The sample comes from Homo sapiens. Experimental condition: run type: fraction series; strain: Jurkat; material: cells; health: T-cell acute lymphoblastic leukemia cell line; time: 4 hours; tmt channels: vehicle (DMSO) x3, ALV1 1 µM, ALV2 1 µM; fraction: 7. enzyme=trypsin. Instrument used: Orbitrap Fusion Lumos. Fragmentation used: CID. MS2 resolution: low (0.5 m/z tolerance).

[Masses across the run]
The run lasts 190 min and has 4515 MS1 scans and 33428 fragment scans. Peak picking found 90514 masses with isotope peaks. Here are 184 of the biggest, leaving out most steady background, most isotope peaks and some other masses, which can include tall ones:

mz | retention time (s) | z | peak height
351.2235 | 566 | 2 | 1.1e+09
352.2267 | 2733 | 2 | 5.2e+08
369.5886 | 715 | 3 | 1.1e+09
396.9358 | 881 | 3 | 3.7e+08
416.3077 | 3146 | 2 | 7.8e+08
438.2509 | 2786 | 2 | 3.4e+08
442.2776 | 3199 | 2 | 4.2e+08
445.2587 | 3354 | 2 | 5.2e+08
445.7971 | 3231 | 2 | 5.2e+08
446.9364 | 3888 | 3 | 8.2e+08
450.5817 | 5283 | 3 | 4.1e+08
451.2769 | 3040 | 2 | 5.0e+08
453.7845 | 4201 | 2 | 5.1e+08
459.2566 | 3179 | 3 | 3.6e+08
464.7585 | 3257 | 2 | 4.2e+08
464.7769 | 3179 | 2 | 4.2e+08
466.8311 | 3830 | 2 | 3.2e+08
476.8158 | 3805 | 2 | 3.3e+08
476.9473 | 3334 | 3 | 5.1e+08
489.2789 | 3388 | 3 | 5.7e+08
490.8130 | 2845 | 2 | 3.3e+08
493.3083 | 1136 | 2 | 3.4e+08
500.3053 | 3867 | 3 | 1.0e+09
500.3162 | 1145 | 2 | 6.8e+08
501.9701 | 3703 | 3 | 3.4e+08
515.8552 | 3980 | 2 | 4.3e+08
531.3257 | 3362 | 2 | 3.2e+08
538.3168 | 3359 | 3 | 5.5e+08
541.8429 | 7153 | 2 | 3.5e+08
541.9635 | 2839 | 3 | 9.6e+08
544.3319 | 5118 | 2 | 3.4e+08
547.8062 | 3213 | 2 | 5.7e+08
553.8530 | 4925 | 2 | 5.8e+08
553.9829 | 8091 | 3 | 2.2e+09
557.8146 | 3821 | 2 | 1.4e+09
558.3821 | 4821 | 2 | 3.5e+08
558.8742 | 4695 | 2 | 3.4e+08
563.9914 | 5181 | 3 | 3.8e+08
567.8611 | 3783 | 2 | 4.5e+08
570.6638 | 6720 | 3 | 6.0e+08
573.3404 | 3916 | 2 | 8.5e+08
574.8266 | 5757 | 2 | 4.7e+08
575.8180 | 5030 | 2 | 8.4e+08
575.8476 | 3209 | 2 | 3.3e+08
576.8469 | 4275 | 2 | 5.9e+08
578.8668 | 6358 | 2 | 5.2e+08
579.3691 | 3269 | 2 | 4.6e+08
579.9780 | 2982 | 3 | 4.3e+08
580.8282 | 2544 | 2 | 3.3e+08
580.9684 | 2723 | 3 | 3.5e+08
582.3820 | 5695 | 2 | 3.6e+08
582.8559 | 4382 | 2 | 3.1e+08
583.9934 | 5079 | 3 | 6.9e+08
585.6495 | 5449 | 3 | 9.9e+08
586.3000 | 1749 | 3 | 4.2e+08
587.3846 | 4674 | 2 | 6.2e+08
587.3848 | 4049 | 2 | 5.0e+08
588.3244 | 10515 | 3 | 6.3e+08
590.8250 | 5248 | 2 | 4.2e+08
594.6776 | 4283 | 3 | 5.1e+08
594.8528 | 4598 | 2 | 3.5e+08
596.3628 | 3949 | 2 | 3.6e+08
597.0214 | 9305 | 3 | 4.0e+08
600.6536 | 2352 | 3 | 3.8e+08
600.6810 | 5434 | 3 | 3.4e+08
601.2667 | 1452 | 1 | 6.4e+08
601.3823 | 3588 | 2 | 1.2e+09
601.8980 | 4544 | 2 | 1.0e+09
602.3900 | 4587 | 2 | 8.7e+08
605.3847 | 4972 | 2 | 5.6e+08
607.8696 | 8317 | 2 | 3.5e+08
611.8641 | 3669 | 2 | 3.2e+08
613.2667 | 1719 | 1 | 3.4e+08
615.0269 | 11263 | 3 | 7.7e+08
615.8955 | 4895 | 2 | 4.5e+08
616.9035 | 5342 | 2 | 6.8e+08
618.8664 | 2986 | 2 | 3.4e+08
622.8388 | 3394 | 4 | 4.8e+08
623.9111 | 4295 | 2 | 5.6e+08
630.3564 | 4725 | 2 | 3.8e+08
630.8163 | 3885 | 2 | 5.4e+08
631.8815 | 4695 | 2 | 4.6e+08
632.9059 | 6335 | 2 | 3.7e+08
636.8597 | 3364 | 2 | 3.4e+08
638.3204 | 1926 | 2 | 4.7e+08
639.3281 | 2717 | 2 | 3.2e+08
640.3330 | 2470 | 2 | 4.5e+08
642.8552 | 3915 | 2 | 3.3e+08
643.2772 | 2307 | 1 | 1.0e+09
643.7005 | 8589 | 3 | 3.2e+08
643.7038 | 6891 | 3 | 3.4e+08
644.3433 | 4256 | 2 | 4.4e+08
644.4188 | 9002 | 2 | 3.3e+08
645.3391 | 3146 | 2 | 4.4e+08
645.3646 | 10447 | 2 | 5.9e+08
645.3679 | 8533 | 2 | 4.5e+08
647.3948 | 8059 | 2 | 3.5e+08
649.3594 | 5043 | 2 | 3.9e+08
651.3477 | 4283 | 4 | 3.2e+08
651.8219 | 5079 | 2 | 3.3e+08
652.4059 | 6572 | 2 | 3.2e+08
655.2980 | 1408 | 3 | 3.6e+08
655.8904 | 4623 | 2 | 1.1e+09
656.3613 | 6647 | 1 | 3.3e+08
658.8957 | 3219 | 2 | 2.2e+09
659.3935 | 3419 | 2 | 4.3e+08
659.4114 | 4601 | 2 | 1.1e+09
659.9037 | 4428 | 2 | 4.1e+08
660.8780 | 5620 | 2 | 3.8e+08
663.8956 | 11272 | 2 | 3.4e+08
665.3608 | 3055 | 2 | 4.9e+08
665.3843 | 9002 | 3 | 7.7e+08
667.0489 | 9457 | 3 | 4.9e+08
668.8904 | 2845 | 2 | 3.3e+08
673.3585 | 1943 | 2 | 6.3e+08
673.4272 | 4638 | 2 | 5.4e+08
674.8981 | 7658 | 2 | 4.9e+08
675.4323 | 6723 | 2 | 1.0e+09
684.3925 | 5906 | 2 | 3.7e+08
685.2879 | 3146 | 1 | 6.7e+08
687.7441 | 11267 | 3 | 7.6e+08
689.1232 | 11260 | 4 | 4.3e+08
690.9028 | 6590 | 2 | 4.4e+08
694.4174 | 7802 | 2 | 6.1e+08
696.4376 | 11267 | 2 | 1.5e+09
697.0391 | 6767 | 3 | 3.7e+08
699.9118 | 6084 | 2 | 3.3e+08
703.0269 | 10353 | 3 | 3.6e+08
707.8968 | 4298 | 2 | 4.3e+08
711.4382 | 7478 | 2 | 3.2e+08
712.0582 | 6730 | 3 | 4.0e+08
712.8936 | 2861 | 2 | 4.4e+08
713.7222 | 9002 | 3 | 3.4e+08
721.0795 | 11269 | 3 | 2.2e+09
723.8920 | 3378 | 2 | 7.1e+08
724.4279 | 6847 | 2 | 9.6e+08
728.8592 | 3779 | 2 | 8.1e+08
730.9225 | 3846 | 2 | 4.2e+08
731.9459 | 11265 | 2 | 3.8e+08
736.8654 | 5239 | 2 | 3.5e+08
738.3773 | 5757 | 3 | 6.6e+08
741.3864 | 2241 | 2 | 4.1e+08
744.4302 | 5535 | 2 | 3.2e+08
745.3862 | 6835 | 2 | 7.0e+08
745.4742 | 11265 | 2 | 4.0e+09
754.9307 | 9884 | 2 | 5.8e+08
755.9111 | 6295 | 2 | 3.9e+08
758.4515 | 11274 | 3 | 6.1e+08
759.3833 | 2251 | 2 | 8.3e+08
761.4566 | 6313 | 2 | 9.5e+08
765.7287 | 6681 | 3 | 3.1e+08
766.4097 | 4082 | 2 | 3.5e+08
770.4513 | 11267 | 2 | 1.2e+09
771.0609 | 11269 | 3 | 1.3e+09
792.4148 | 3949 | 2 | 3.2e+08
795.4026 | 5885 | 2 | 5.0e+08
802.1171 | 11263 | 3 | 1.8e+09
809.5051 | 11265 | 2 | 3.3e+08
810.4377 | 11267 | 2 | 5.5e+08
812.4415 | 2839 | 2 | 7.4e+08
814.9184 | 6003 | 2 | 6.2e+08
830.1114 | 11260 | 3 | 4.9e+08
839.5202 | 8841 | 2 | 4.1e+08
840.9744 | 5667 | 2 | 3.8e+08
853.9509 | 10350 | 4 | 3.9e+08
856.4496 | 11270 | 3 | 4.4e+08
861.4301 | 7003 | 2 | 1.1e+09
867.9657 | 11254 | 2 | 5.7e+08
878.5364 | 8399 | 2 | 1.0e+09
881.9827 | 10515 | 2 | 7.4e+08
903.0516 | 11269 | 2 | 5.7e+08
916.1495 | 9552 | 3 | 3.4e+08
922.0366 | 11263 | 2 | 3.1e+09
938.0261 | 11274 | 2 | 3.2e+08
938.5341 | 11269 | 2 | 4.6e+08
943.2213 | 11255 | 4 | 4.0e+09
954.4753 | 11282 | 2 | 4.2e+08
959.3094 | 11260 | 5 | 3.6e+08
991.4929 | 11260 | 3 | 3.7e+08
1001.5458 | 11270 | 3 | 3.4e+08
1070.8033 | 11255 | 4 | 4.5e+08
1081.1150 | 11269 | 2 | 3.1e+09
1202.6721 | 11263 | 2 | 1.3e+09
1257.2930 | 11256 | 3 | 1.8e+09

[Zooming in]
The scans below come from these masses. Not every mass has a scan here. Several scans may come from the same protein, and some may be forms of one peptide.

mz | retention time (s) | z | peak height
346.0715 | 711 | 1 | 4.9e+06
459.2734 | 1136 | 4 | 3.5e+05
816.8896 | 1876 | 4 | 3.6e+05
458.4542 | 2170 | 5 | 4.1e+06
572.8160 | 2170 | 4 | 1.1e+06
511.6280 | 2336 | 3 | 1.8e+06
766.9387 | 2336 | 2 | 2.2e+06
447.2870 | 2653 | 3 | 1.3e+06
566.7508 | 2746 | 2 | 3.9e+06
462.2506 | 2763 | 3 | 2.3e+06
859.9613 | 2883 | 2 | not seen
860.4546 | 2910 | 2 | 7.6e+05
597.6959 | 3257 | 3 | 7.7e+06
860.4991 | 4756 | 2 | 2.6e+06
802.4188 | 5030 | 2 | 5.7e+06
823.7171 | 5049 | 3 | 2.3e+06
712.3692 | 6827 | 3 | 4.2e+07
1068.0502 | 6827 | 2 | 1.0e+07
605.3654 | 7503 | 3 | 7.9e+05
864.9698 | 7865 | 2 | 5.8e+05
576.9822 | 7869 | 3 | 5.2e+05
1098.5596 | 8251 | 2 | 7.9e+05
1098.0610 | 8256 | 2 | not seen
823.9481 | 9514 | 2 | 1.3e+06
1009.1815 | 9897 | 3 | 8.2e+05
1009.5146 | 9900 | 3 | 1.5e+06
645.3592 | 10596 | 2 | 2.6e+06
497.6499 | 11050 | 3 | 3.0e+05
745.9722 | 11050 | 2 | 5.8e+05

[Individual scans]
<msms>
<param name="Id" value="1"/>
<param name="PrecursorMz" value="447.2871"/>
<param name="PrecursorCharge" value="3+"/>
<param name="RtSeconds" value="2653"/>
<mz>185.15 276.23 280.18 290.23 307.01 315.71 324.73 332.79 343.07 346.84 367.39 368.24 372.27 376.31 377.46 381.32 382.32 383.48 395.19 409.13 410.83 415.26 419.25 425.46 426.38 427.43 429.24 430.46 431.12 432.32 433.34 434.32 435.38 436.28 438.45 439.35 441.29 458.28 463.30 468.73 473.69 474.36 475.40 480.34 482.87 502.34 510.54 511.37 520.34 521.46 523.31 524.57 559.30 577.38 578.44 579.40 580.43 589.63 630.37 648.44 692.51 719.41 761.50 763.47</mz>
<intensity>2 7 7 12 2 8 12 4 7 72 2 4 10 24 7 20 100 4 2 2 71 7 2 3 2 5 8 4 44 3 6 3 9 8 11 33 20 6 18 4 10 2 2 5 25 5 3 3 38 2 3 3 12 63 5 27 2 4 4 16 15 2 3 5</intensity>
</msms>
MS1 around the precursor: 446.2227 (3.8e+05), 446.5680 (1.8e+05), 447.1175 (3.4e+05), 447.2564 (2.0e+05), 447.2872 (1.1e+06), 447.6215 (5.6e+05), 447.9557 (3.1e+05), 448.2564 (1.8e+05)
Annotation: 382.32 [b5^2], 346.84 [b4^2], 410.83 [b6^2], 577.38 [y4], 431.12 [y7^2], 520.34 [y3], 439.35 [b7^2], 579.40 [b3], 482.87 [b8^2], 376.31 [y1], 441.29 [p-18^3], 381.32 [y6^2], 463.30 [y2], 648.44 [y5], 692.51 [b4], 324.73 [y5^2], 290.23 [b3^2], 372.27 [y6-18^2], 315.71 [y5-18^2], 377.46 [y1 isotope], 763.47 [b5], 502.34 [y3-18], 578.44 [y4 isotope], 480.34 [b2], 761.50 [y6], 521.46 [y3 isotope], 367.39 [b1], 580.43 [b3 isotope]
Potential peptides: {"(+229.16)-HLVLAGGSK(+229.16)": "99%"}

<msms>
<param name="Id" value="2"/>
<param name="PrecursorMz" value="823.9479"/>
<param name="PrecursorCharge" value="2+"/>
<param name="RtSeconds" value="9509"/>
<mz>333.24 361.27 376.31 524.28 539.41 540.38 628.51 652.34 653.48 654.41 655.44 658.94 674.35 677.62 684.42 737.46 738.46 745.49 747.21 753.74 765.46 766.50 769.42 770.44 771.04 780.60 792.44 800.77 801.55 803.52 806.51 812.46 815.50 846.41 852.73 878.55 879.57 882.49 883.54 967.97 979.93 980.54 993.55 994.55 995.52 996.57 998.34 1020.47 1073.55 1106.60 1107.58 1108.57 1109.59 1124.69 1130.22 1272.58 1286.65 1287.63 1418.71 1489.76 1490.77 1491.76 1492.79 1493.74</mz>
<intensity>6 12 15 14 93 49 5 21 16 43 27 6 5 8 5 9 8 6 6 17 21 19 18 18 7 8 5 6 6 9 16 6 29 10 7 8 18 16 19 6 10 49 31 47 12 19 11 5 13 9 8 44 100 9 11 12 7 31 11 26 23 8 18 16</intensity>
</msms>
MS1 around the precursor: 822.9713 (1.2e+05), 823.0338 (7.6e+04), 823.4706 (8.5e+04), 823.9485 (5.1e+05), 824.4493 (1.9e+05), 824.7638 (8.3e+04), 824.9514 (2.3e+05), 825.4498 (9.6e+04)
Annotation: 539.41 [y2], 1108.57 [b7], 654.41 [y3], 993.55 [b6], 765.46 [b4], 652.34 [b3], 769.42 [y4], 882.49 [y5], 376.31 [y1], 524.28 [b2], 361.27 [b1], 737.46 [a4], 1106.60 [y7-17], 878.55 [b5], 1286.65 [y8], 333.24 [a1]
Potential peptides: {"(+229.16)-MYQLLDDYK(+229.16)": "99%"}

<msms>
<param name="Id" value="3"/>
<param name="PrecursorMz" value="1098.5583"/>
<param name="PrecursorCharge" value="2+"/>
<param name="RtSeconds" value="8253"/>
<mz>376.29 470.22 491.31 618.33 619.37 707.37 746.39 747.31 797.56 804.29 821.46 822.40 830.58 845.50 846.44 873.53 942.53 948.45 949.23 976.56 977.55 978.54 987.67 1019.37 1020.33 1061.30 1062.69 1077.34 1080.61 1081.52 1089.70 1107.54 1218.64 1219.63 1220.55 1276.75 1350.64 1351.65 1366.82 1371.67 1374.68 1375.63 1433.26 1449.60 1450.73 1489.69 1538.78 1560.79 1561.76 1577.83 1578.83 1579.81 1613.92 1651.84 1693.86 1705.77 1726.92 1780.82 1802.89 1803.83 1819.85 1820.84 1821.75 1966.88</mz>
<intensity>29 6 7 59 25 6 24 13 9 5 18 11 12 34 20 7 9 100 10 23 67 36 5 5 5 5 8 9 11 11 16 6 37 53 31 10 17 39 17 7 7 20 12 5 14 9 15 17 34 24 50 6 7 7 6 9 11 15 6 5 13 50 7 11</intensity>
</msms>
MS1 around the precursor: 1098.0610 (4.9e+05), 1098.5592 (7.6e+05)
Annotation: 948.45 [a6], 618.33 [b3], 1820.84 [b14], 1578.83 [y12], 1351.65 [y10], 1218.64 [b8], 978.54 [y7], 845.50 [b5], 1561.76 [y12-17], 376.29 [y1], 619.37 [b3 isotope], 746.39 [b4], 976.56 [b6], 846.44 [b5 isotope], 1560.79 [y12-18], 1780.82 [y14], 1450.73 [y11], 747.31 [b4 isotope], 822.40 [y5], 1705.77 [b13], 1489.69 [b11], 491.31 [y2], 1374.68 [b10], 1821.75 [b14 isotope], 1693.86 [y13], 1107.54 [y8], 1579.81 [y12 isotope], 707.37 [y4], 1802.89 [b14-18], 804.29 [y5-18]
Potential peptides: {"(+229.16)-WSDQVMLEGVN(+0.98)SEDK(+229.16)": "75%", "(+229.16)-WSDQVMLEGVNSEDK(+229.16) picked at isotope +1": "15%"}
The extra dalton could be deamidation or an isotope peak.

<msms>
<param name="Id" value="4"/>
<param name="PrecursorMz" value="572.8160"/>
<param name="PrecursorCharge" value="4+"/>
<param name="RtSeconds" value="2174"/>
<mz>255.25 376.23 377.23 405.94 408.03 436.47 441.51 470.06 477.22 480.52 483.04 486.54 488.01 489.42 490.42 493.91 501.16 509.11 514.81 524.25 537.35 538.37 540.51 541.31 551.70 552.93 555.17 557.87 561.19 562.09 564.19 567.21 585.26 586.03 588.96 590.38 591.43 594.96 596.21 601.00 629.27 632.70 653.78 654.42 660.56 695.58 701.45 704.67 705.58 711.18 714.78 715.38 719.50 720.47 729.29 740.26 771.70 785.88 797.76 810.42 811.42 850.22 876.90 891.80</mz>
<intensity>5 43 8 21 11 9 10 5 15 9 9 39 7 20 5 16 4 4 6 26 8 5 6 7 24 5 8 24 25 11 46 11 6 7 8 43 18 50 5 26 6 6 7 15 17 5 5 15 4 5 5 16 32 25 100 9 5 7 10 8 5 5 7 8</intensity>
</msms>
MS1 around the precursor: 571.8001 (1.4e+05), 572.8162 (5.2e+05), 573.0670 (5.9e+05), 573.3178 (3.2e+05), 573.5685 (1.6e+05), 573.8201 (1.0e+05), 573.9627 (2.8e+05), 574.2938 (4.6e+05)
Annotation: 729.29 [b12^2], 590.38 [y3], 376.23 [y1], 486.54 [b12^3], 719.50 [y4], 524.25 [b13^3], 405.94 [b6^2], 489.42 [y2], 591.43 [y3 isotope], 660.56 [b11^2], 493.91 [y11^3], 704.67 [y10^2], 567.21 [b14^3], 441.51 [b7^2], 797.76 [y12^2], 740.26 [y11^2], 436.47 [y9^3], 483.04 [b8-18^2], 810.42 [b6], 377.23 [y1 isotope], 537.35 [b3], 653.78 [y9^2], 701.45 [y4-18], 811.42 [b6 isotope], 490.42 [y2 isotope]
Potential peptides: {"(+229.16)-HGIGTDATHAEHIETIK(+229.16)": "99%"}

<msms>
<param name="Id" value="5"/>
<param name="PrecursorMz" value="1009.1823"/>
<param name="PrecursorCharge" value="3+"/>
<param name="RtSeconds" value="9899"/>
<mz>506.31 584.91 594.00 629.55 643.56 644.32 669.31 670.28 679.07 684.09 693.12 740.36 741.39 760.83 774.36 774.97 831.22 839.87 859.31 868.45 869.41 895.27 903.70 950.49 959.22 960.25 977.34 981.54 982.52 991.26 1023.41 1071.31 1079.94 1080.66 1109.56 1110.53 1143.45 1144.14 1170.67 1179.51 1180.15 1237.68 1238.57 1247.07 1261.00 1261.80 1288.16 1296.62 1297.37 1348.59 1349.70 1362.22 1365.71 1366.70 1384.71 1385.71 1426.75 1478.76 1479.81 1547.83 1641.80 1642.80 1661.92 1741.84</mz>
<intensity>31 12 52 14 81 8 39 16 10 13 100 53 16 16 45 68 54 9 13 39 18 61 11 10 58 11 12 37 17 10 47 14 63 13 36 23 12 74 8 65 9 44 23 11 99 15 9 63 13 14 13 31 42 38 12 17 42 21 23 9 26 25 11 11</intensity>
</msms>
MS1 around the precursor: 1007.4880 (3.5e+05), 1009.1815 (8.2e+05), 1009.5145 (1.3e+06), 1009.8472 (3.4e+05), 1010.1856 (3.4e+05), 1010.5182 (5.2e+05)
Annotation: 693.12 [b11^2], 1261.00 [b20^2], 643.56 [b10^2], 1179.51 [b19^2], 1296.62 [b21^2], 1079.94 [b17^2], 895.27 [b14^2 or y23^3], 959.22 [b15^2], 831.22 [b13^2], 740.36 [y6], 594.00 [b9^2], 1023.41 [b16^2], 774.36 [b12^2], 1237.68 [y10], 1365.71 [y11], 669.31 [y5], 868.45 [y7], 1366.70 [y11 isotope], 981.54 [y8], 1109.56 [y9], 506.31 [y4], 1641.80 [y13], 1642.80 [y13 isotope], 1238.57 [y10 isotope], 1479.81 [y12 isotope], 1110.53 [y9 isotope], 1478.76 [y12], 869.41 [y7 isotope], 982.52 [y8 isotope], 741.39 [y6 isotope], 670.28 [y5 isotope], 1348.59 [y11-17], 1349.70 [y11-17 isotope], 1143.45 [b18^2], 1384.71 [b11], 1547.83 [b12]
Potential peptides: {"(+229.16)-ISSTSHTQDVVYLQQQLQAYAMER": "99%"}

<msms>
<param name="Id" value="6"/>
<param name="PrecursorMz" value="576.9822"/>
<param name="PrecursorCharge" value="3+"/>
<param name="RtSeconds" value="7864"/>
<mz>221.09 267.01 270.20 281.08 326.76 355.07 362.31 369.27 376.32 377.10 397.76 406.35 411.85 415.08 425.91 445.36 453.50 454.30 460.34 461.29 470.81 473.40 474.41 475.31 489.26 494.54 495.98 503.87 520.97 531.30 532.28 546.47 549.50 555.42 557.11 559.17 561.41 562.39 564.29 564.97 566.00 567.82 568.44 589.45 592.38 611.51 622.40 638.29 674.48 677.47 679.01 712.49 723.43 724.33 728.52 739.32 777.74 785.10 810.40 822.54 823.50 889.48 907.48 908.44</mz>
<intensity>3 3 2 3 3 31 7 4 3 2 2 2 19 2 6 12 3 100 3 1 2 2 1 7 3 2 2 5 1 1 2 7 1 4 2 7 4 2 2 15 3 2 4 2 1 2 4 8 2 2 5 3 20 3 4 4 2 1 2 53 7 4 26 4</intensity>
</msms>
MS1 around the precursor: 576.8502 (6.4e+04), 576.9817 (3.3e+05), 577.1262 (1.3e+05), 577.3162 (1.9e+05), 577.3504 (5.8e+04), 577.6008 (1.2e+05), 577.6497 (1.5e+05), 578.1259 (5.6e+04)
Annotation: 454.30 [y8^2], 822.54 [b6], 907.48 [y8], 723.43 [b5], 411.85 [b6^2], 445.36 [y8-18^2], 638.29 [y5], 546.47 [b9^2], 823.50 [b6 isotope], 503.87 [y9^2], 739.32 [y6], 889.48 [y8-18], 908.44 [y8 isotope], 555.42 [b3], 712.49 [b12^2], 460.34 [b7^2], 724.33 [b5 isotope], 495.98 [b8^2]
Potential peptides: {"(+229.16)-IDPPAVPATGQFMR": "99%"}

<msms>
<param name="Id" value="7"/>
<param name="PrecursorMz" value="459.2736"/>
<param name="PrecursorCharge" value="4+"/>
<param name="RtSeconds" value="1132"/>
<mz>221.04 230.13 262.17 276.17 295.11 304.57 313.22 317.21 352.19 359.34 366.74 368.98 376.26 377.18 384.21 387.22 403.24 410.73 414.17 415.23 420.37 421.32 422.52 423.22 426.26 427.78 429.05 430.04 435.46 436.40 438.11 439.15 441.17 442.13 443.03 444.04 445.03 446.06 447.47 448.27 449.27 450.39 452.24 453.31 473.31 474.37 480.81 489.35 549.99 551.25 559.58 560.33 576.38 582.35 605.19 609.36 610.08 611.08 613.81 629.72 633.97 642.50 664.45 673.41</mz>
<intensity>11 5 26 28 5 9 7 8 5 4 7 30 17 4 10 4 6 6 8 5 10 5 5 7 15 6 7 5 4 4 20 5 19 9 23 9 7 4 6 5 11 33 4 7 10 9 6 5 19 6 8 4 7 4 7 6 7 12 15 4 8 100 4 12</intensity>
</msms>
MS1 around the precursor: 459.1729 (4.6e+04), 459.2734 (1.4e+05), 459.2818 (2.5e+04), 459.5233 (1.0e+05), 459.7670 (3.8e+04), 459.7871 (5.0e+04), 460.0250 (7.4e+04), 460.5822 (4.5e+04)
Annotation: 642.50 [y10^2], 368.98 [b5^2], 276.17 [b3^2], 549.99 [y8^2], 376.26 [y1], 613.81 [y9^2], 673.41 [b11^2], 317.21 [b1], 414.17 [b2], 576.38 [y3], 551.25 [b3], 489.35 [y2], 377.18 [y1 isotope]
Potential peptides: {"(+229.16)-SPHGQTRPPASLK(+229.16)": "99%"}

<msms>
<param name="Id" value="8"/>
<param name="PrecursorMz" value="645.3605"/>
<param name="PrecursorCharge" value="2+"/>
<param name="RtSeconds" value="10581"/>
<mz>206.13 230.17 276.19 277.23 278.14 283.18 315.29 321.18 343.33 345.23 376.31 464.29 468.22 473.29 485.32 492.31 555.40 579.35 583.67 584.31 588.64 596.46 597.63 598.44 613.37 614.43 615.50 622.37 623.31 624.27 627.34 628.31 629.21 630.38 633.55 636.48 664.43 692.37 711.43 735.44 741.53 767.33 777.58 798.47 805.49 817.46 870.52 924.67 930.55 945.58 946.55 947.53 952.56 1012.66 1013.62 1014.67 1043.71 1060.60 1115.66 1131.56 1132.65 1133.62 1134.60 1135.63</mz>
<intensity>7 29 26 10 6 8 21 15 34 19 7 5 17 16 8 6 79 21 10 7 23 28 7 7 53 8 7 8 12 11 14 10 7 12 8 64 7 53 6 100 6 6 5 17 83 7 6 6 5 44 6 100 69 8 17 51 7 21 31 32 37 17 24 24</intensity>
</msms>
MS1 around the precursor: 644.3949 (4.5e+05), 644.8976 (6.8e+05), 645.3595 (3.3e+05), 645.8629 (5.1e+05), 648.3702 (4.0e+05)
Annotation: 805.49 [b5], 952.56 [b6], 636.48 [p-18^2], 692.37 [b4], 945.58 [y7], 1115.66 [b7], 579.35 [b3], 345.23 [b1], 468.22 [y3-17], 798.47 [y6], 473.29 [y7^2], 321.18 [y2-17], 485.32 [y3], 664.43 [a4], 598.44 [y4], 711.43 [y5], 492.31 [b2], 924.67 [a6], 946.55 [y7 isotope], 777.58 [a5], 464.29 [a2]
Potential peptides: {"(+229.16)-DFSILFYR": "99%"}

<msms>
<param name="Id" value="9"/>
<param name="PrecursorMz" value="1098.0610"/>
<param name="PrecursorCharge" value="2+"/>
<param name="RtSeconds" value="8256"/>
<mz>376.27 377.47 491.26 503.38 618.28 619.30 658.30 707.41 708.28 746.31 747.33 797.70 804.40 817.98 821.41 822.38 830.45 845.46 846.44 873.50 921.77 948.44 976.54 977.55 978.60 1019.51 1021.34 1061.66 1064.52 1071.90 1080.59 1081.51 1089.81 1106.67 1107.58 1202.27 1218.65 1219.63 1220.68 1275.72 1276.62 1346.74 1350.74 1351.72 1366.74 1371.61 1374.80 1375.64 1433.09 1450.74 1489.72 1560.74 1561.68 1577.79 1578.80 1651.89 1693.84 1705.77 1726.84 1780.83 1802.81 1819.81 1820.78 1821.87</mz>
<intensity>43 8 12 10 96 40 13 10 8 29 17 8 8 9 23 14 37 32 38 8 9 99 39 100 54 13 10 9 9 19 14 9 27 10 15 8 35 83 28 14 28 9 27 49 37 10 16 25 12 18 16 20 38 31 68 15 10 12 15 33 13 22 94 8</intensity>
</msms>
Annotation: 977.55 [y7], 618.28 [b3], 1219.63 [y9], 978.60 [y7 isotope], 376.27 [y1], 619.30 [b3 isotope], 976.54 [b6], 1218.65 [b8], 845.46 [b5], 1577.79 [y12], 746.31 [b4], 1220.68 [y9 isotope], 1350.74 [y10], 821.41 [y5], 1819.81 [b14], 1560.74 [y12-17], 747.33 [b4 isotope], 1374.80 [b10], 822.38 [y5 isotope], 1275.72 [b9], 1802.81 [b14-17], 491.26 [y2], 1106.67 [y8], 503.38 [b2], 707.41 [y4], 1346.74 [a10], 804.40 [y5-17], 377.47 [y1 isotope]
Potential peptides: {"(+229.16)-WSDQVMLEGVNSEDK(+229.16)": "99%"}

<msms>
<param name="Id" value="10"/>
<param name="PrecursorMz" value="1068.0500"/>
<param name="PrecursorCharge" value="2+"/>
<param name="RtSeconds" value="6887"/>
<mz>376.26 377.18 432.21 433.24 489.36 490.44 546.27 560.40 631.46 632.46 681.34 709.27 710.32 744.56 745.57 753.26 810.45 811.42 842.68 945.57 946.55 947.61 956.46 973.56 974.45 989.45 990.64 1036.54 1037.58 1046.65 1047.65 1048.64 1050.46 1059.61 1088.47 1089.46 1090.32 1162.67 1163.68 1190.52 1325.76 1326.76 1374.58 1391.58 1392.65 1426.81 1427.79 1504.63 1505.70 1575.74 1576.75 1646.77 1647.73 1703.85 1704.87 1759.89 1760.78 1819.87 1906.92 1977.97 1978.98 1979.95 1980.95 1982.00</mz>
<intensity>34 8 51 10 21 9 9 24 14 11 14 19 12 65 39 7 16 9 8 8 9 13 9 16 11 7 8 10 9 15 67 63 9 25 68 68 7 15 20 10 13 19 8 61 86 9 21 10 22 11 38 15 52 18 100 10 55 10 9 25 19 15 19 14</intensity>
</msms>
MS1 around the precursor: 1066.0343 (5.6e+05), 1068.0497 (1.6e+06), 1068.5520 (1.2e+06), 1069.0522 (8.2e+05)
Annotation: 1088.47 [b8], 1047.65 [y8], 744.56 [y5], 1391.58 [b11], 432.21 [b2], 745.57 [y5 isotope], 376.26 [y1], 560.40 [y3], 489.36 [y2], 709.27 [b5], 1703.85 [y14], 810.45 [b6], 973.56 [b7], 1646.77 [b14 or y13], 1162.67 [y9], 631.46 [y4], 681.34 [a5], 1325.76 [y10], 1575.74 [b13], 974.45 [b7 isotope], 433.24 [b2 isotope], 1504.63 [b12], 1759.89 [b15], 811.42 [b6 isotope], 956.46 [b7-17], 490.44 [y2 isotope], 946.55 [y7], 546.27 [b4], 1426.81 [y11], 945.57 [a7], 377.18 [y1 isotope]
Potential peptides: {"(+229.16)-SDGGYTYDTSDLAAIK(+229.16)": "99%"}

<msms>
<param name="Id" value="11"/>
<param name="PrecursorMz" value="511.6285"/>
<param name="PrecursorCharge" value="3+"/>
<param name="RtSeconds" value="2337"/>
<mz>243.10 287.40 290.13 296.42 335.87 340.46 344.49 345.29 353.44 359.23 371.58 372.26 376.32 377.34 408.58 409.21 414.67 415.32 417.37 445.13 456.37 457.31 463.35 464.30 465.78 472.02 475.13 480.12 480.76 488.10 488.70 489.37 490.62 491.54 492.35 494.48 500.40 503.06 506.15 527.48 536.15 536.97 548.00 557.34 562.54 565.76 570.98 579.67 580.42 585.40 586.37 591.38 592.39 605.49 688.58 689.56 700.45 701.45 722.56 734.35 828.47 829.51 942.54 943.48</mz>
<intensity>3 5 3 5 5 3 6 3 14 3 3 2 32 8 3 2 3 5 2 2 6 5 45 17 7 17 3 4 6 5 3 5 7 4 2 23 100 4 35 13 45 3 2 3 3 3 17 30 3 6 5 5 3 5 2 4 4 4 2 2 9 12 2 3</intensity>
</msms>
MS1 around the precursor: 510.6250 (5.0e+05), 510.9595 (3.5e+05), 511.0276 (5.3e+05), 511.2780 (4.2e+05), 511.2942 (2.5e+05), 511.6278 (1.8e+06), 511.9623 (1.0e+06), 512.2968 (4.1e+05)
Annotation: 536.15 [b7^2], 463.35 [y2], 376.32 [y1], 579.67 [b8^2], 464.30 [y2 isotope], 472.02 [b6^2], 353.44 [y4^2], 828.47 [b5], 377.34 [y1 isotope], 585.40 [b3], 456.37 [b2], 591.38 [y3], 700.45 [b4], 359.23 [y1-17], 942.54 [b6]
Potential peptides: {"(+229.16)-IIEDQNQSK(+229.16)": "99%"}

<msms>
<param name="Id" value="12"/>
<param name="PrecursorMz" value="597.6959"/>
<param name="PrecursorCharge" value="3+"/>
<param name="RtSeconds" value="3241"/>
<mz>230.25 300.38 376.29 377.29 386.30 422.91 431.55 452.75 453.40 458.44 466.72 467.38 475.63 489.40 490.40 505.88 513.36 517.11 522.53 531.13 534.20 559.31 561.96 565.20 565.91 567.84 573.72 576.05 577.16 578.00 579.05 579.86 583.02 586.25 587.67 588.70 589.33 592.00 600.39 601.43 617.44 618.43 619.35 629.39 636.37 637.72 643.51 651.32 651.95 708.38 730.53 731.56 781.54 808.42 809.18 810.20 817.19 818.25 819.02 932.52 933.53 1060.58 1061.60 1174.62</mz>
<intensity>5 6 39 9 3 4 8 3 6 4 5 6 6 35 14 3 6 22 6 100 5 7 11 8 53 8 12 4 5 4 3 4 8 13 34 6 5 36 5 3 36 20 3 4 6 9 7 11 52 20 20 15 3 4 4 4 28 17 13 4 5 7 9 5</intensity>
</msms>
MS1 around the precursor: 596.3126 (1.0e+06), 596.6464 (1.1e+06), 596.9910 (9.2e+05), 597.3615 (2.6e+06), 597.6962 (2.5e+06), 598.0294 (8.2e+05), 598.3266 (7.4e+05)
Annotation: 531.13 [y7^2], 651.95 [b9^2], 376.29 [y1], 617.44 [y3 or b3], 592.00 [p-18^3], 489.40 [y2], 587.67 [b8^2 or y8^2], 708.38 [b10^2], 730.53 [b4], 490.40 [y2 isotope], 377.29 [y1 isotope], 1061.60 [y7], 589.33 [a3]
Potential peptides: {"(+229.16)-HIHLM(+15.99)PLSQIK(+229.16)": "60%", "(+229.16)-AK(+229.16)WESLQNK(+229.16)": "15%"}
More than one sequence is compatible with the scan.

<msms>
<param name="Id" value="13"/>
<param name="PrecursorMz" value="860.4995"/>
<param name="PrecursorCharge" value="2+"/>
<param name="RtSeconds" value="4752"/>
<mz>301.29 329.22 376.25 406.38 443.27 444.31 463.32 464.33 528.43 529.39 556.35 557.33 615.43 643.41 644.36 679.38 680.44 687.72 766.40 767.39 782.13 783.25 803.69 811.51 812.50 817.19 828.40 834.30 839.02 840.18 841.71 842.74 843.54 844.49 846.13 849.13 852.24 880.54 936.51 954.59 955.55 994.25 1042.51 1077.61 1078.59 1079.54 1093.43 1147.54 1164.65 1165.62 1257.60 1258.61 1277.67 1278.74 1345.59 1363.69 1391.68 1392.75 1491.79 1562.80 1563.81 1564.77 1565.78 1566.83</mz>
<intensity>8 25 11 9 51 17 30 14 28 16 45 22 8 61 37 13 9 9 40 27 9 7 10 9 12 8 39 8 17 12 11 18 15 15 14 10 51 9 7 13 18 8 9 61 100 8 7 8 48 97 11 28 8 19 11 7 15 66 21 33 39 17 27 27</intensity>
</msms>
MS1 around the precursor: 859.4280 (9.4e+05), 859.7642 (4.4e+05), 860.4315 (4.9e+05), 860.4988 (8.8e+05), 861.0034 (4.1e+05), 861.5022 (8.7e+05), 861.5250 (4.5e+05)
Annotation: 643.41 [b4], 1077.61 [y8], 443.27 [b2], 1164.65 [y9], 556.35 [b3], 766.40 [y5], 463.32 [y2], 528.43 [a3], 329.22 [b1], 557.33 [b3 isotope], 444.31 [b2 isotope], 1391.68 [y11], 954.59 [b7], 679.38 [y4], 376.25 [y1], 1257.60 [b10], 1277.67 [y10], 301.29 [a1], 1147.54 [y9-17], 615.43 [a4], 936.51 [b7-18]
Potential peptides: {"(+229.16)-VNISPTISSESK(+229.16)": "99%"}

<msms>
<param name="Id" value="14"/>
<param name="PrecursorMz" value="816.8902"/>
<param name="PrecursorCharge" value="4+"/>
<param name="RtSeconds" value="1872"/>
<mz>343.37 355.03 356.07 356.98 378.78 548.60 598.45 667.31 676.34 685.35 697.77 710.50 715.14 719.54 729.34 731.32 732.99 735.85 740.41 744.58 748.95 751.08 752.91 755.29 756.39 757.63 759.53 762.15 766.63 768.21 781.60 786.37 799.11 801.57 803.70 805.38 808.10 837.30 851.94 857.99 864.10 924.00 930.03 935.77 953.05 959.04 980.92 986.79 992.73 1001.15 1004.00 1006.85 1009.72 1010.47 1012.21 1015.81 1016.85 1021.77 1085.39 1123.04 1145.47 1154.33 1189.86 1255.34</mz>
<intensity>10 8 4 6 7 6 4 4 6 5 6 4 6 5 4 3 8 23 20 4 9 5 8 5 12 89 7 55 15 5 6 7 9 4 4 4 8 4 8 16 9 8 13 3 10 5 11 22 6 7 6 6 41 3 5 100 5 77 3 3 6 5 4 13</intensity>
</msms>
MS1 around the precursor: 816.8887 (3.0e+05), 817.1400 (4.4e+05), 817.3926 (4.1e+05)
Annotation: 1021.77 [b28^3 or y11], 762.15 [y15^2 or y22^3], 1255.34 [y24^2], 756.39 [b6], 343.37 [b5^2], 748.95 [b19^3], 864.10 [b23^3], 752.91 [y15-18^2], 676.34 [y7], 685.35 [b5], 667.31 [b5-18]
Potential peptides: {"(+229.16)-SGSSHAPQDVSLSYPQHHVGNSSPTSTSPS": "99%"}

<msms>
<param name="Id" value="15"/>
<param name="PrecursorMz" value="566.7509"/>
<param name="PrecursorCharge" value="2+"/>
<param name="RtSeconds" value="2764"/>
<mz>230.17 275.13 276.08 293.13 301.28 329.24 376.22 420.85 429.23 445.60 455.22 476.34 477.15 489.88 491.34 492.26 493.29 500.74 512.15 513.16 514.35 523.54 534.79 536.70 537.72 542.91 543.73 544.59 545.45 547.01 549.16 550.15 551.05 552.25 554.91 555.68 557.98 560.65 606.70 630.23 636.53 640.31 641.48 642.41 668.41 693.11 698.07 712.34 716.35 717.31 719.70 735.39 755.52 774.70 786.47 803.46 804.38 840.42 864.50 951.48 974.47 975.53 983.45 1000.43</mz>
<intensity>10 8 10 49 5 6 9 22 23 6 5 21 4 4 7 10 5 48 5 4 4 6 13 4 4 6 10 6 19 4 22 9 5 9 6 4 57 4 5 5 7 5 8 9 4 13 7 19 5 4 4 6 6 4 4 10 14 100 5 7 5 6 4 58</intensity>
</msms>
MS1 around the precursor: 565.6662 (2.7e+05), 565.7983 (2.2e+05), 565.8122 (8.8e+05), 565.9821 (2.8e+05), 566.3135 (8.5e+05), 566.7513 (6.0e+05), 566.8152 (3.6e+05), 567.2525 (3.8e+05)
Annotation: 840.42 [b5], 1000.43 [b6], 557.98 [p-18^2], 293.13 [y2], 549.16 [b3], 712.34 [b4], 276.08 [y2-17], 550.15 [b3 isotope], 275.13 [y2-18], 983.45 [b6-17]
Potential peptides: {"(+229.16)-FGDYQC(+57.02)N": "85%"}

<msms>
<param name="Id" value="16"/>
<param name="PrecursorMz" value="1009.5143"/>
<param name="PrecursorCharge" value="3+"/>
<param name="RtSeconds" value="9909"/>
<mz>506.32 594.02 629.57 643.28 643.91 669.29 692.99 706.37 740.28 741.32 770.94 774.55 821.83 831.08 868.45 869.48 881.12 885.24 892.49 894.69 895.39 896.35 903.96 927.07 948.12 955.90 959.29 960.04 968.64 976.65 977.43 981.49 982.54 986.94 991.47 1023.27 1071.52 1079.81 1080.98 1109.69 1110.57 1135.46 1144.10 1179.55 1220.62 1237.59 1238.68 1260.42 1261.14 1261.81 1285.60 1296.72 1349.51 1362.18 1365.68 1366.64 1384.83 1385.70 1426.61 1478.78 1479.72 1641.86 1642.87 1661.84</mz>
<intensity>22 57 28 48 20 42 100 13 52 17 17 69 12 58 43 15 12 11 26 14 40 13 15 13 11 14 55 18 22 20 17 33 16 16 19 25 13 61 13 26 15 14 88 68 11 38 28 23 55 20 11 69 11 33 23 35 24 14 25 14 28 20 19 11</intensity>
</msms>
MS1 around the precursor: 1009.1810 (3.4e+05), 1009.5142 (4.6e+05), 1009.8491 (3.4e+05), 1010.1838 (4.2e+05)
Relative to scan 5, the neutral mass is about 1.00 Da heavier. Recurring here: that scan's b19^2, b20^2, b21^2, y4, y5, y7, y8 and y10.
Annotation: 692.99 [b11^2], 1144.10 [b18^2], 1296.72 [b21^2], 774.55 [b12^2], 1179.55 [b19^2], 1079.81 [b17^2], 831.08 [b13^2], 594.02 [b9^2], 1261.14 [b20^2], 959.29 [b15^2], 740.28 [y6 or y12^2], 643.28 [b10^2], 868.45 [y7], 669.29 [y5], 895.39 [b14^2 or y23^3], 1237.59 [y10], 1366.64 [y11], 1362.18 [b22^2], 981.49 [y8], 1238.68 [y10 isotope], 1479.72 [y12], 1426.61 [b23^2], 1384.83 [b11], 506.32 [y4], 982.54 [y8 isotope], 869.48 [y7 isotope], 1385.70 [b11 isotope], 1071.52 [b8], 1285.60 [b10], 1220.62 [y10-17]
Potential peptides: {"(+229.16)-ISSTSHTQDVVYLQ(+0.98)QQLQAYAMER": "65%", "(+229.16)-ISSTSHTQDVVYLQQ(+0.98)QLQAYAMER": "10%", "(+229.16)-ISSTSHTQDVVYLQQQ(+0.98)LQAYAMER": "5%"}

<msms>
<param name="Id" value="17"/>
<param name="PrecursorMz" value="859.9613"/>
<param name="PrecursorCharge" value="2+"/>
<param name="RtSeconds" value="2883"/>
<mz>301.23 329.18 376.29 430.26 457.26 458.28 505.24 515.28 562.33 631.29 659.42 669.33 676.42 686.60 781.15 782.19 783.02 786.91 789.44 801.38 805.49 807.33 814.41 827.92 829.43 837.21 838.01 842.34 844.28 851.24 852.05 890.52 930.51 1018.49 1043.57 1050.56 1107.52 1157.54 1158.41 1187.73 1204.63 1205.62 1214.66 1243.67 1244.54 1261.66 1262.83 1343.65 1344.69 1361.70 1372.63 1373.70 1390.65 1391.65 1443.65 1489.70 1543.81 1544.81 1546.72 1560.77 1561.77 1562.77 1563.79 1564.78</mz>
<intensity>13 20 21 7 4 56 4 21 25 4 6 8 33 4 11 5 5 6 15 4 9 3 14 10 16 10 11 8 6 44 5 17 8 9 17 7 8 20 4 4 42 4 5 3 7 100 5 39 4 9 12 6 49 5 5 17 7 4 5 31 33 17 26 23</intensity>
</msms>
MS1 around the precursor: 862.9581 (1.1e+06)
Annotation: 1261.66 [y10], 458.28 [b2], 1390.65 [y11], 851.24 [p-18^2], 1204.63 [y9], 1343.65 [b11], 676.42 [y4], 562.33 [y3], 515.28 [b3], 376.29 [y1], 329.18 [b1], 1157.54 [b9], 890.52 [y6], 1043.57 [b8], 829.43 [b6], 789.44 [y5], 301.23 [a1], 1372.63 [y11-18], 1107.52 [y8], 669.33 [b5], 930.51 [b7], 430.26 [a2], 1050.56 [y7], 1244.54 [y10-17], 659.42 [y4-17], 1214.66 [b10], 1391.65 [y11 isotope], 1262.83 [y10 isotope], 1158.41 [b9 isotope], 801.38 [a6], 1344.69 [b11 isotope], 631.29 [y10^2], 1187.73 [y9-17], 1205.62 [y9 isotope], 505.24 [y2], 1243.67 [y10-18]
Potential peptides: {"(+229.16)-VEGPGC(+57.02)TLNGEK(+229.16)": "99%"}

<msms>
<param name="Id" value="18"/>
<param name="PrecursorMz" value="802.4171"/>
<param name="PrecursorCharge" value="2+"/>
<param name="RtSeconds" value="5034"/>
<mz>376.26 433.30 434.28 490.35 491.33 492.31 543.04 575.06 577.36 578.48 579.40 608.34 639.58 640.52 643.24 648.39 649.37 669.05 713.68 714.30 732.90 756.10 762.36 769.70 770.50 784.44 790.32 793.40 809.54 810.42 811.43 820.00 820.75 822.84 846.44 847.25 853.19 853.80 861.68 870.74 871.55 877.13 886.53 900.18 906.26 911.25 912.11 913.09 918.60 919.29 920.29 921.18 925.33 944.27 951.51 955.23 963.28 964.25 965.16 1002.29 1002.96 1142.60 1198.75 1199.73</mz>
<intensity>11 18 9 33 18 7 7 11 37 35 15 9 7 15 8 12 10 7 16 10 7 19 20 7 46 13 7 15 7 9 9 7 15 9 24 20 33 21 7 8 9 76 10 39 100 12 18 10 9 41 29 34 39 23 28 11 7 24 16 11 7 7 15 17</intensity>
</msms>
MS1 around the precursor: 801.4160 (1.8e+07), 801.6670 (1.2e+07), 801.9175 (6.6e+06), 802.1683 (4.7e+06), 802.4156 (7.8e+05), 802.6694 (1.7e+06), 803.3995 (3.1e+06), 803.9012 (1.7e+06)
Annotation: -
Potential peptides: not identified

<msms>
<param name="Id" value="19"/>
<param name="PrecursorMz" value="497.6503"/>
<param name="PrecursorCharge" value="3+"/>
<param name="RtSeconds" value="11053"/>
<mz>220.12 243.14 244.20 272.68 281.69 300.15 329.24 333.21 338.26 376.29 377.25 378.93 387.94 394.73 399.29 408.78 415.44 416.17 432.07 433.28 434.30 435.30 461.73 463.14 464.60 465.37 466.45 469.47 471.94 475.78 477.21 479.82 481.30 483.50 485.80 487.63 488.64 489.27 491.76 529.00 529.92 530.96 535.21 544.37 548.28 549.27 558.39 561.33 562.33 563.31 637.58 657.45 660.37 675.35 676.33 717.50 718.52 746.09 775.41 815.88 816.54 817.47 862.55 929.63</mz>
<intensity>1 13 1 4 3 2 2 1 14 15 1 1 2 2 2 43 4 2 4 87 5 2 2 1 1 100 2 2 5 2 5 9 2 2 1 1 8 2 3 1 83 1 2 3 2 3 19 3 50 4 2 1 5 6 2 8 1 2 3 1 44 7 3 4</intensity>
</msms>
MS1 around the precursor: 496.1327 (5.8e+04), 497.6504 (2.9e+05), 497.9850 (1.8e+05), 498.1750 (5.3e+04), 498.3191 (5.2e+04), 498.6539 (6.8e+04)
Annotation: 465.37 [b7^2], 433.28 [y2], 529.92 [b8^2], 562.33 [y3], 816.54 [b6], 408.78 [b6^2], 376.29 [y1], 338.26 [y4^2], 717.50 [b5], 817.47 [b6 isotope], 675.35 [y4], 660.37 [b4], 434.30 [y2 isotope], 563.31 [y3 isotope], 929.63 [b7], 561.33 [b3], 676.33 [y4 isotope], 718.52 [b5 isotope]
Potential peptides: {"(+229.16)-FLAVGVLEGK(+229.16)": "99%"}

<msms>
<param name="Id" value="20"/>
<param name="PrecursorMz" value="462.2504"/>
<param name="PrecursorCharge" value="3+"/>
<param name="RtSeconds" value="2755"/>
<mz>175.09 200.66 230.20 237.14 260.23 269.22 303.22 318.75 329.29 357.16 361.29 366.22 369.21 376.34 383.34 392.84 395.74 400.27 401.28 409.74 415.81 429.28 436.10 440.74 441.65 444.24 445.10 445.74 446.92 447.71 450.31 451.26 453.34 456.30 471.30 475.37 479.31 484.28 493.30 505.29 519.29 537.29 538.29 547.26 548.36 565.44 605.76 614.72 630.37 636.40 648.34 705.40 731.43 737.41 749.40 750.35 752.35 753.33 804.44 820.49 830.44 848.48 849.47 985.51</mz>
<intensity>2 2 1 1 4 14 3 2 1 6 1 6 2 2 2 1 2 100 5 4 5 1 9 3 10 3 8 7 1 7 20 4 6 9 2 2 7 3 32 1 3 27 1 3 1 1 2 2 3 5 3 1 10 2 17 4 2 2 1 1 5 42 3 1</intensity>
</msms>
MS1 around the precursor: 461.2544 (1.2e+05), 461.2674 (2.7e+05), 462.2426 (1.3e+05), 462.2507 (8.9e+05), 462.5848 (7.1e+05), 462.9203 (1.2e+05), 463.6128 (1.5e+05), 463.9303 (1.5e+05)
Annotation: 400.27 [y4], 848.48 [b5], 493.30 [b6^2], 537.29 [y5], 749.40 [b4], 269.22 [y5^2], 731.43 [b4-18], 456.30 [p-18^3], 830.44 [b5-18], 415.81 [b5-18^2], 401.28 [y4 isotope], 636.40 [y6], 750.35 [b4 isotope], 648.34 [b3], 303.22 [y3], 547.26 [b2], 849.47 [b5 isotope], 630.37 [b3-18], 484.28 [b6-18^2], 519.29 [a2], 200.66 [y4^2], 605.76 [b9^2], 737.41 [y7], 985.51 [b6], 548.36 [b2 isotope], 538.29 [y5 isotope]
Potential peptides: {"(+229.16)-MWTTVHPGAR": "99%"}

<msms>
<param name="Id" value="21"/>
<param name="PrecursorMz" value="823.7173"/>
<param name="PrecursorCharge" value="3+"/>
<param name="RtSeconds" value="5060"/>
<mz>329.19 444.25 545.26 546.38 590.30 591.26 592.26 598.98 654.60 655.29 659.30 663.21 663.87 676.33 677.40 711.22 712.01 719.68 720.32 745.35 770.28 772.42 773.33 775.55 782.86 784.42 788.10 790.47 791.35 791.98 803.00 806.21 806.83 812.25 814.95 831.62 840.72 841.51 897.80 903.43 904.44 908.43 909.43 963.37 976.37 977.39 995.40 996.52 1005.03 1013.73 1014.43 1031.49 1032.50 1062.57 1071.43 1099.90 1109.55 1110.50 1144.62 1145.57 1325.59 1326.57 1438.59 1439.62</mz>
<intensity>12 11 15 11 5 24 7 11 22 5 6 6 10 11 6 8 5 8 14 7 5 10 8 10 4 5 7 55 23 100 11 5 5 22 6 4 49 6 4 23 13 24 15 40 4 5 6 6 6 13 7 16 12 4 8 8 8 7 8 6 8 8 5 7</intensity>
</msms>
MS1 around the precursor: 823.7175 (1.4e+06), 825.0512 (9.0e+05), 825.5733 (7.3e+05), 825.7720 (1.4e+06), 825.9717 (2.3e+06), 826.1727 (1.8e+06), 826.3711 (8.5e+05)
Annotation: 790.47 [y7], 840.72 [b13^2], 963.37 [b15^2], 591.26 [b3], 908.43 [b6], 903.43 [y8], 791.35 [y7 isotope], 1031.49 [y9], 909.43 [b6 isotope], 545.26 [y5], 720.32 [b11^2], 904.44 [y8 isotope], 1013.73 [b16^2], 329.19 [y3], 1032.50 [y9 isotope], 598.98 [b9^2], 444.25 [y4], 676.33 [y6], 772.42 [y14-18^2 or y7-18], 1071.43 [b17^2], 1144.62 [y10], 1109.55 [b8], 1326.57 [b10 isotope], 1325.59 [b10], 592.26 [b3 isotope], 745.35 [b5], 1110.50 [b8 isotope], 1014.43 [y9-17], 1145.57 [y10 isotope], 663.21 [b10^2], 677.40 [y6 isotope], 659.30 [y6-17], 995.40 [b7], 1438.59 [b11], 977.39 [b7-18]
Potential peptides: {"(+229.16)-SC(+57.02)NPGYSNSELQINMTDGPR": "99%"}

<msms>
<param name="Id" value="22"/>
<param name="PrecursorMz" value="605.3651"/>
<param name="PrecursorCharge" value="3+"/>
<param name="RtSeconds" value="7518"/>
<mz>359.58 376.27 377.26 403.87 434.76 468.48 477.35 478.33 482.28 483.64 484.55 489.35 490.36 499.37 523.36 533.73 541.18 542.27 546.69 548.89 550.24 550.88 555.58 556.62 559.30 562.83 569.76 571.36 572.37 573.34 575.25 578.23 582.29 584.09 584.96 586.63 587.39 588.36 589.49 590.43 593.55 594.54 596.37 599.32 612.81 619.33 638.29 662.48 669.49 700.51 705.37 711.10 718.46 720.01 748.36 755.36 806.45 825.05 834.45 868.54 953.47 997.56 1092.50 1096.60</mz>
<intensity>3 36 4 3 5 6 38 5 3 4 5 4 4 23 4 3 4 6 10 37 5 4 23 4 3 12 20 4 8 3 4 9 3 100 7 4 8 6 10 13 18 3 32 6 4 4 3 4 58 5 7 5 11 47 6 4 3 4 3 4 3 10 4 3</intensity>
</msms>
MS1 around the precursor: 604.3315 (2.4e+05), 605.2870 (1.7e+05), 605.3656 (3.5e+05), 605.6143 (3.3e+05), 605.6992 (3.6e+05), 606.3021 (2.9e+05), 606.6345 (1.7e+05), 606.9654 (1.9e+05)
Annotation: 669.49 [b11^2], 720.01 [b12^2], 477.35 [y2], 548.89 [b9^2], 376.27 [y1], 499.37 [b8^2], 590.43 [y3], 718.46 [y4], 997.56 [b8], 572.37 [y3-18], 542.27 [b4-17], 700.51 [y4-18], 434.76 [b7^2], 478.33 [y2 isotope], 755.36 [b6], 377.26 [y1 isotope], 612.81 [b10^2], 868.54 [b7], 1096.60 [b9], 559.30 [b4]
Potential peptides: {"(+229.16)-NGASPVLEVQLTK(+229.16)": "99%"}

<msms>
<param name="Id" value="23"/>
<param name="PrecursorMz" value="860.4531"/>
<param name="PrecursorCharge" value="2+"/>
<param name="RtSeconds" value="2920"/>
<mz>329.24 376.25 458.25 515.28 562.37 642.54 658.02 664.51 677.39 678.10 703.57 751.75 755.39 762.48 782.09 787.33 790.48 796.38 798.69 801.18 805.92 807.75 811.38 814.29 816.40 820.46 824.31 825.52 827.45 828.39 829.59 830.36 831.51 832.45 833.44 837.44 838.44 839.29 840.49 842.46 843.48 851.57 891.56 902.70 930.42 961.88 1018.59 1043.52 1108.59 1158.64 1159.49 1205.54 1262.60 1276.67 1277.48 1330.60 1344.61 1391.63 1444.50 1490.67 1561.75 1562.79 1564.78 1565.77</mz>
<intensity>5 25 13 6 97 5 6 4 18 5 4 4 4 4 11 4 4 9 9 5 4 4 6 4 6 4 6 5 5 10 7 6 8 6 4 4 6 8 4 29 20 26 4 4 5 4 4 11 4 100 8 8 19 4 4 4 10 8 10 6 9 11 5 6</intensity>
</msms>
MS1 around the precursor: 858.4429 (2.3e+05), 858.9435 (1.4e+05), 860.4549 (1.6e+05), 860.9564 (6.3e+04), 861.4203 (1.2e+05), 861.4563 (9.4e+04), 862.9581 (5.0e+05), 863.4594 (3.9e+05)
Compared with scan 17, the neutral mass is about 0.98 Da heavier. Recurring here: scan 17's b1, b2, b3, b7, b8, y1 and y3.
Annotation: 1158.64 [b9], 562.37 [y3], 851.57 [p-18^2], 376.25 [y1], 1262.60 [y10], 677.39 [y4], 458.25 [b2], 1043.52 [b8], 1344.61 [b11], 1159.49 [b9 isotope], 1391.63 [y11], 1205.54 [y9], 515.28 [b3], 811.38 [b6-18], 329.24 [b1], 930.42 [b7], 891.56 [y6], 1108.59 [y8], 790.48 [y5]
Potential peptides: {"(+229.16)-VEGPGC(+57.02)TLN(+0.98)GEK(+229.16)": "99%"}

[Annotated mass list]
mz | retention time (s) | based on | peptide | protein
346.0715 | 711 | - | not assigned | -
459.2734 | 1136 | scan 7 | (+229.16)-SPHGQTRPPASLK(+229.16) | ECT2
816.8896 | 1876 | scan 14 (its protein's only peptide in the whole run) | (+229.16)-SGSSHAPQDVSLSYPQHHVGNSSPTSTSPS | RBM7 (rests on one peptide)
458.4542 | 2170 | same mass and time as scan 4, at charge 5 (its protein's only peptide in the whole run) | (+229.16)-HGIGTDATHAEHIETIK(+229.16) | TOP3A (rests on one peptide)
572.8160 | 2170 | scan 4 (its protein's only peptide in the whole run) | (+229.16)-HGIGTDATHAEHIETIK(+229.16) | TOP3A (rests on one peptide)
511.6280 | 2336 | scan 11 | (+229.16)-IIEDQNQSK(+229.16) | TRIP11
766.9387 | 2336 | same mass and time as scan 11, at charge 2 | (+229.16)-IIEDQNQSK(+229.16) | TRIP11
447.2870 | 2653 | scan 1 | (+229.16)-HLVLAGGSK(+229.16) | SUPT5H
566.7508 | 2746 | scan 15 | (+229.16)-FGDYQC(+57.02)N | RARS1
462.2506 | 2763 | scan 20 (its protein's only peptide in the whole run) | (+229.16)-MWTTVHPGAR | ULBP2 (or a close relative) (rests on one peptide)
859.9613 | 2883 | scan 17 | (+229.16)-VEGPGC(+57.02)TLNGEK(+229.16) | NEIL3
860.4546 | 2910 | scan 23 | (+229.16)-VEGPGC(+57.02)TLN(+0.98)GEK(+229.16) | NEIL3
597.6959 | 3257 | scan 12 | (+229.16)-HIHLM(+15.99)PLSQIK(+229.16) (uncertain) | ECT2, if the peptide is right
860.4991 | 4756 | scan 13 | (+229.16)-VNISPTISSESK(+229.16) | NEIL3
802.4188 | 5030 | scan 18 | not assigned | -
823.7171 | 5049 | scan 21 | (+229.16)-SC(+57.02)NPGYSNSELQINMTDGPR | NEIL3
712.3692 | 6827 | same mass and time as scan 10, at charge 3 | (+229.16)-SDGGYTYDTSDLAAIK(+229.16) | RARS1
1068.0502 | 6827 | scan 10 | (+229.16)-SDGGYTYDTSDLAAIK(+229.16) | RARS1
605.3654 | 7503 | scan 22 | (+229.16)-NGASPVLEVQLTK(+229.16) | NEIL3
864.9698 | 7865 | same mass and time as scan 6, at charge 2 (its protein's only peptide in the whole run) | (+229.16)-IDPPAVPATGQFMR | EMSY (rests on one peptide)
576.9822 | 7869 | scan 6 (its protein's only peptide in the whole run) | (+229.16)-IDPPAVPATGQFMR | EMSY (rests on one peptide)
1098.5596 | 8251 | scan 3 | (+229.16)-WSDQVMLEGVN(+0.98)SEDK(+229.16) (uncertain) | RAPGEF1
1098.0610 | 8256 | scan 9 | (+229.16)-WSDQVMLEGVNSEDK(+229.16) | RAPGEF1
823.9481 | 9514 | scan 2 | (+229.16)-MYQLLDDYK(+229.16) | SPIN1 (or a close relative)
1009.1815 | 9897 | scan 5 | (+229.16)-ISSTSHTQDVVYLQQQLQAYAMER | TRIP11
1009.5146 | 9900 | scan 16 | (+229.16)-ISSTSHTQDVVYLQ(+0.98)QQLQAYAMER (uncertain) | TRIP11
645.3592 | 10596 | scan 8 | (+229.16)-DFSILFYR | NEIL3
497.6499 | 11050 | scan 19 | (+229.16)-FLAVGVLEGK(+229.16) | USP25
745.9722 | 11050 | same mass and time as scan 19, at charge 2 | (+229.16)-FLAVGVLEGK(+229.16) | USP25

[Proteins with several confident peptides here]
- Scans 5, 11 and 16: 2 peptides of Thyroid receptor-interacting protein 11 (TRIP11, Q15643). These scans cover residues 918-926 and 1075-1098 of its 1979 residues.
- Scans 8, 13, 17, 21, 22 and 23: 5 peptides of Endonuclease 8-like 3 (NEIL3, Q8TAT5). These scans cover residues 2-13, 113-125, 227-234, 447-458 and 479-498 of its 605 residues.
- Scans 10 and 15: 2 peptides of Arginine--tRNA ligase, cytoplasmic (RARS1, P54136). These scans cover residues 110-116 and 378-393 of its 660 residues.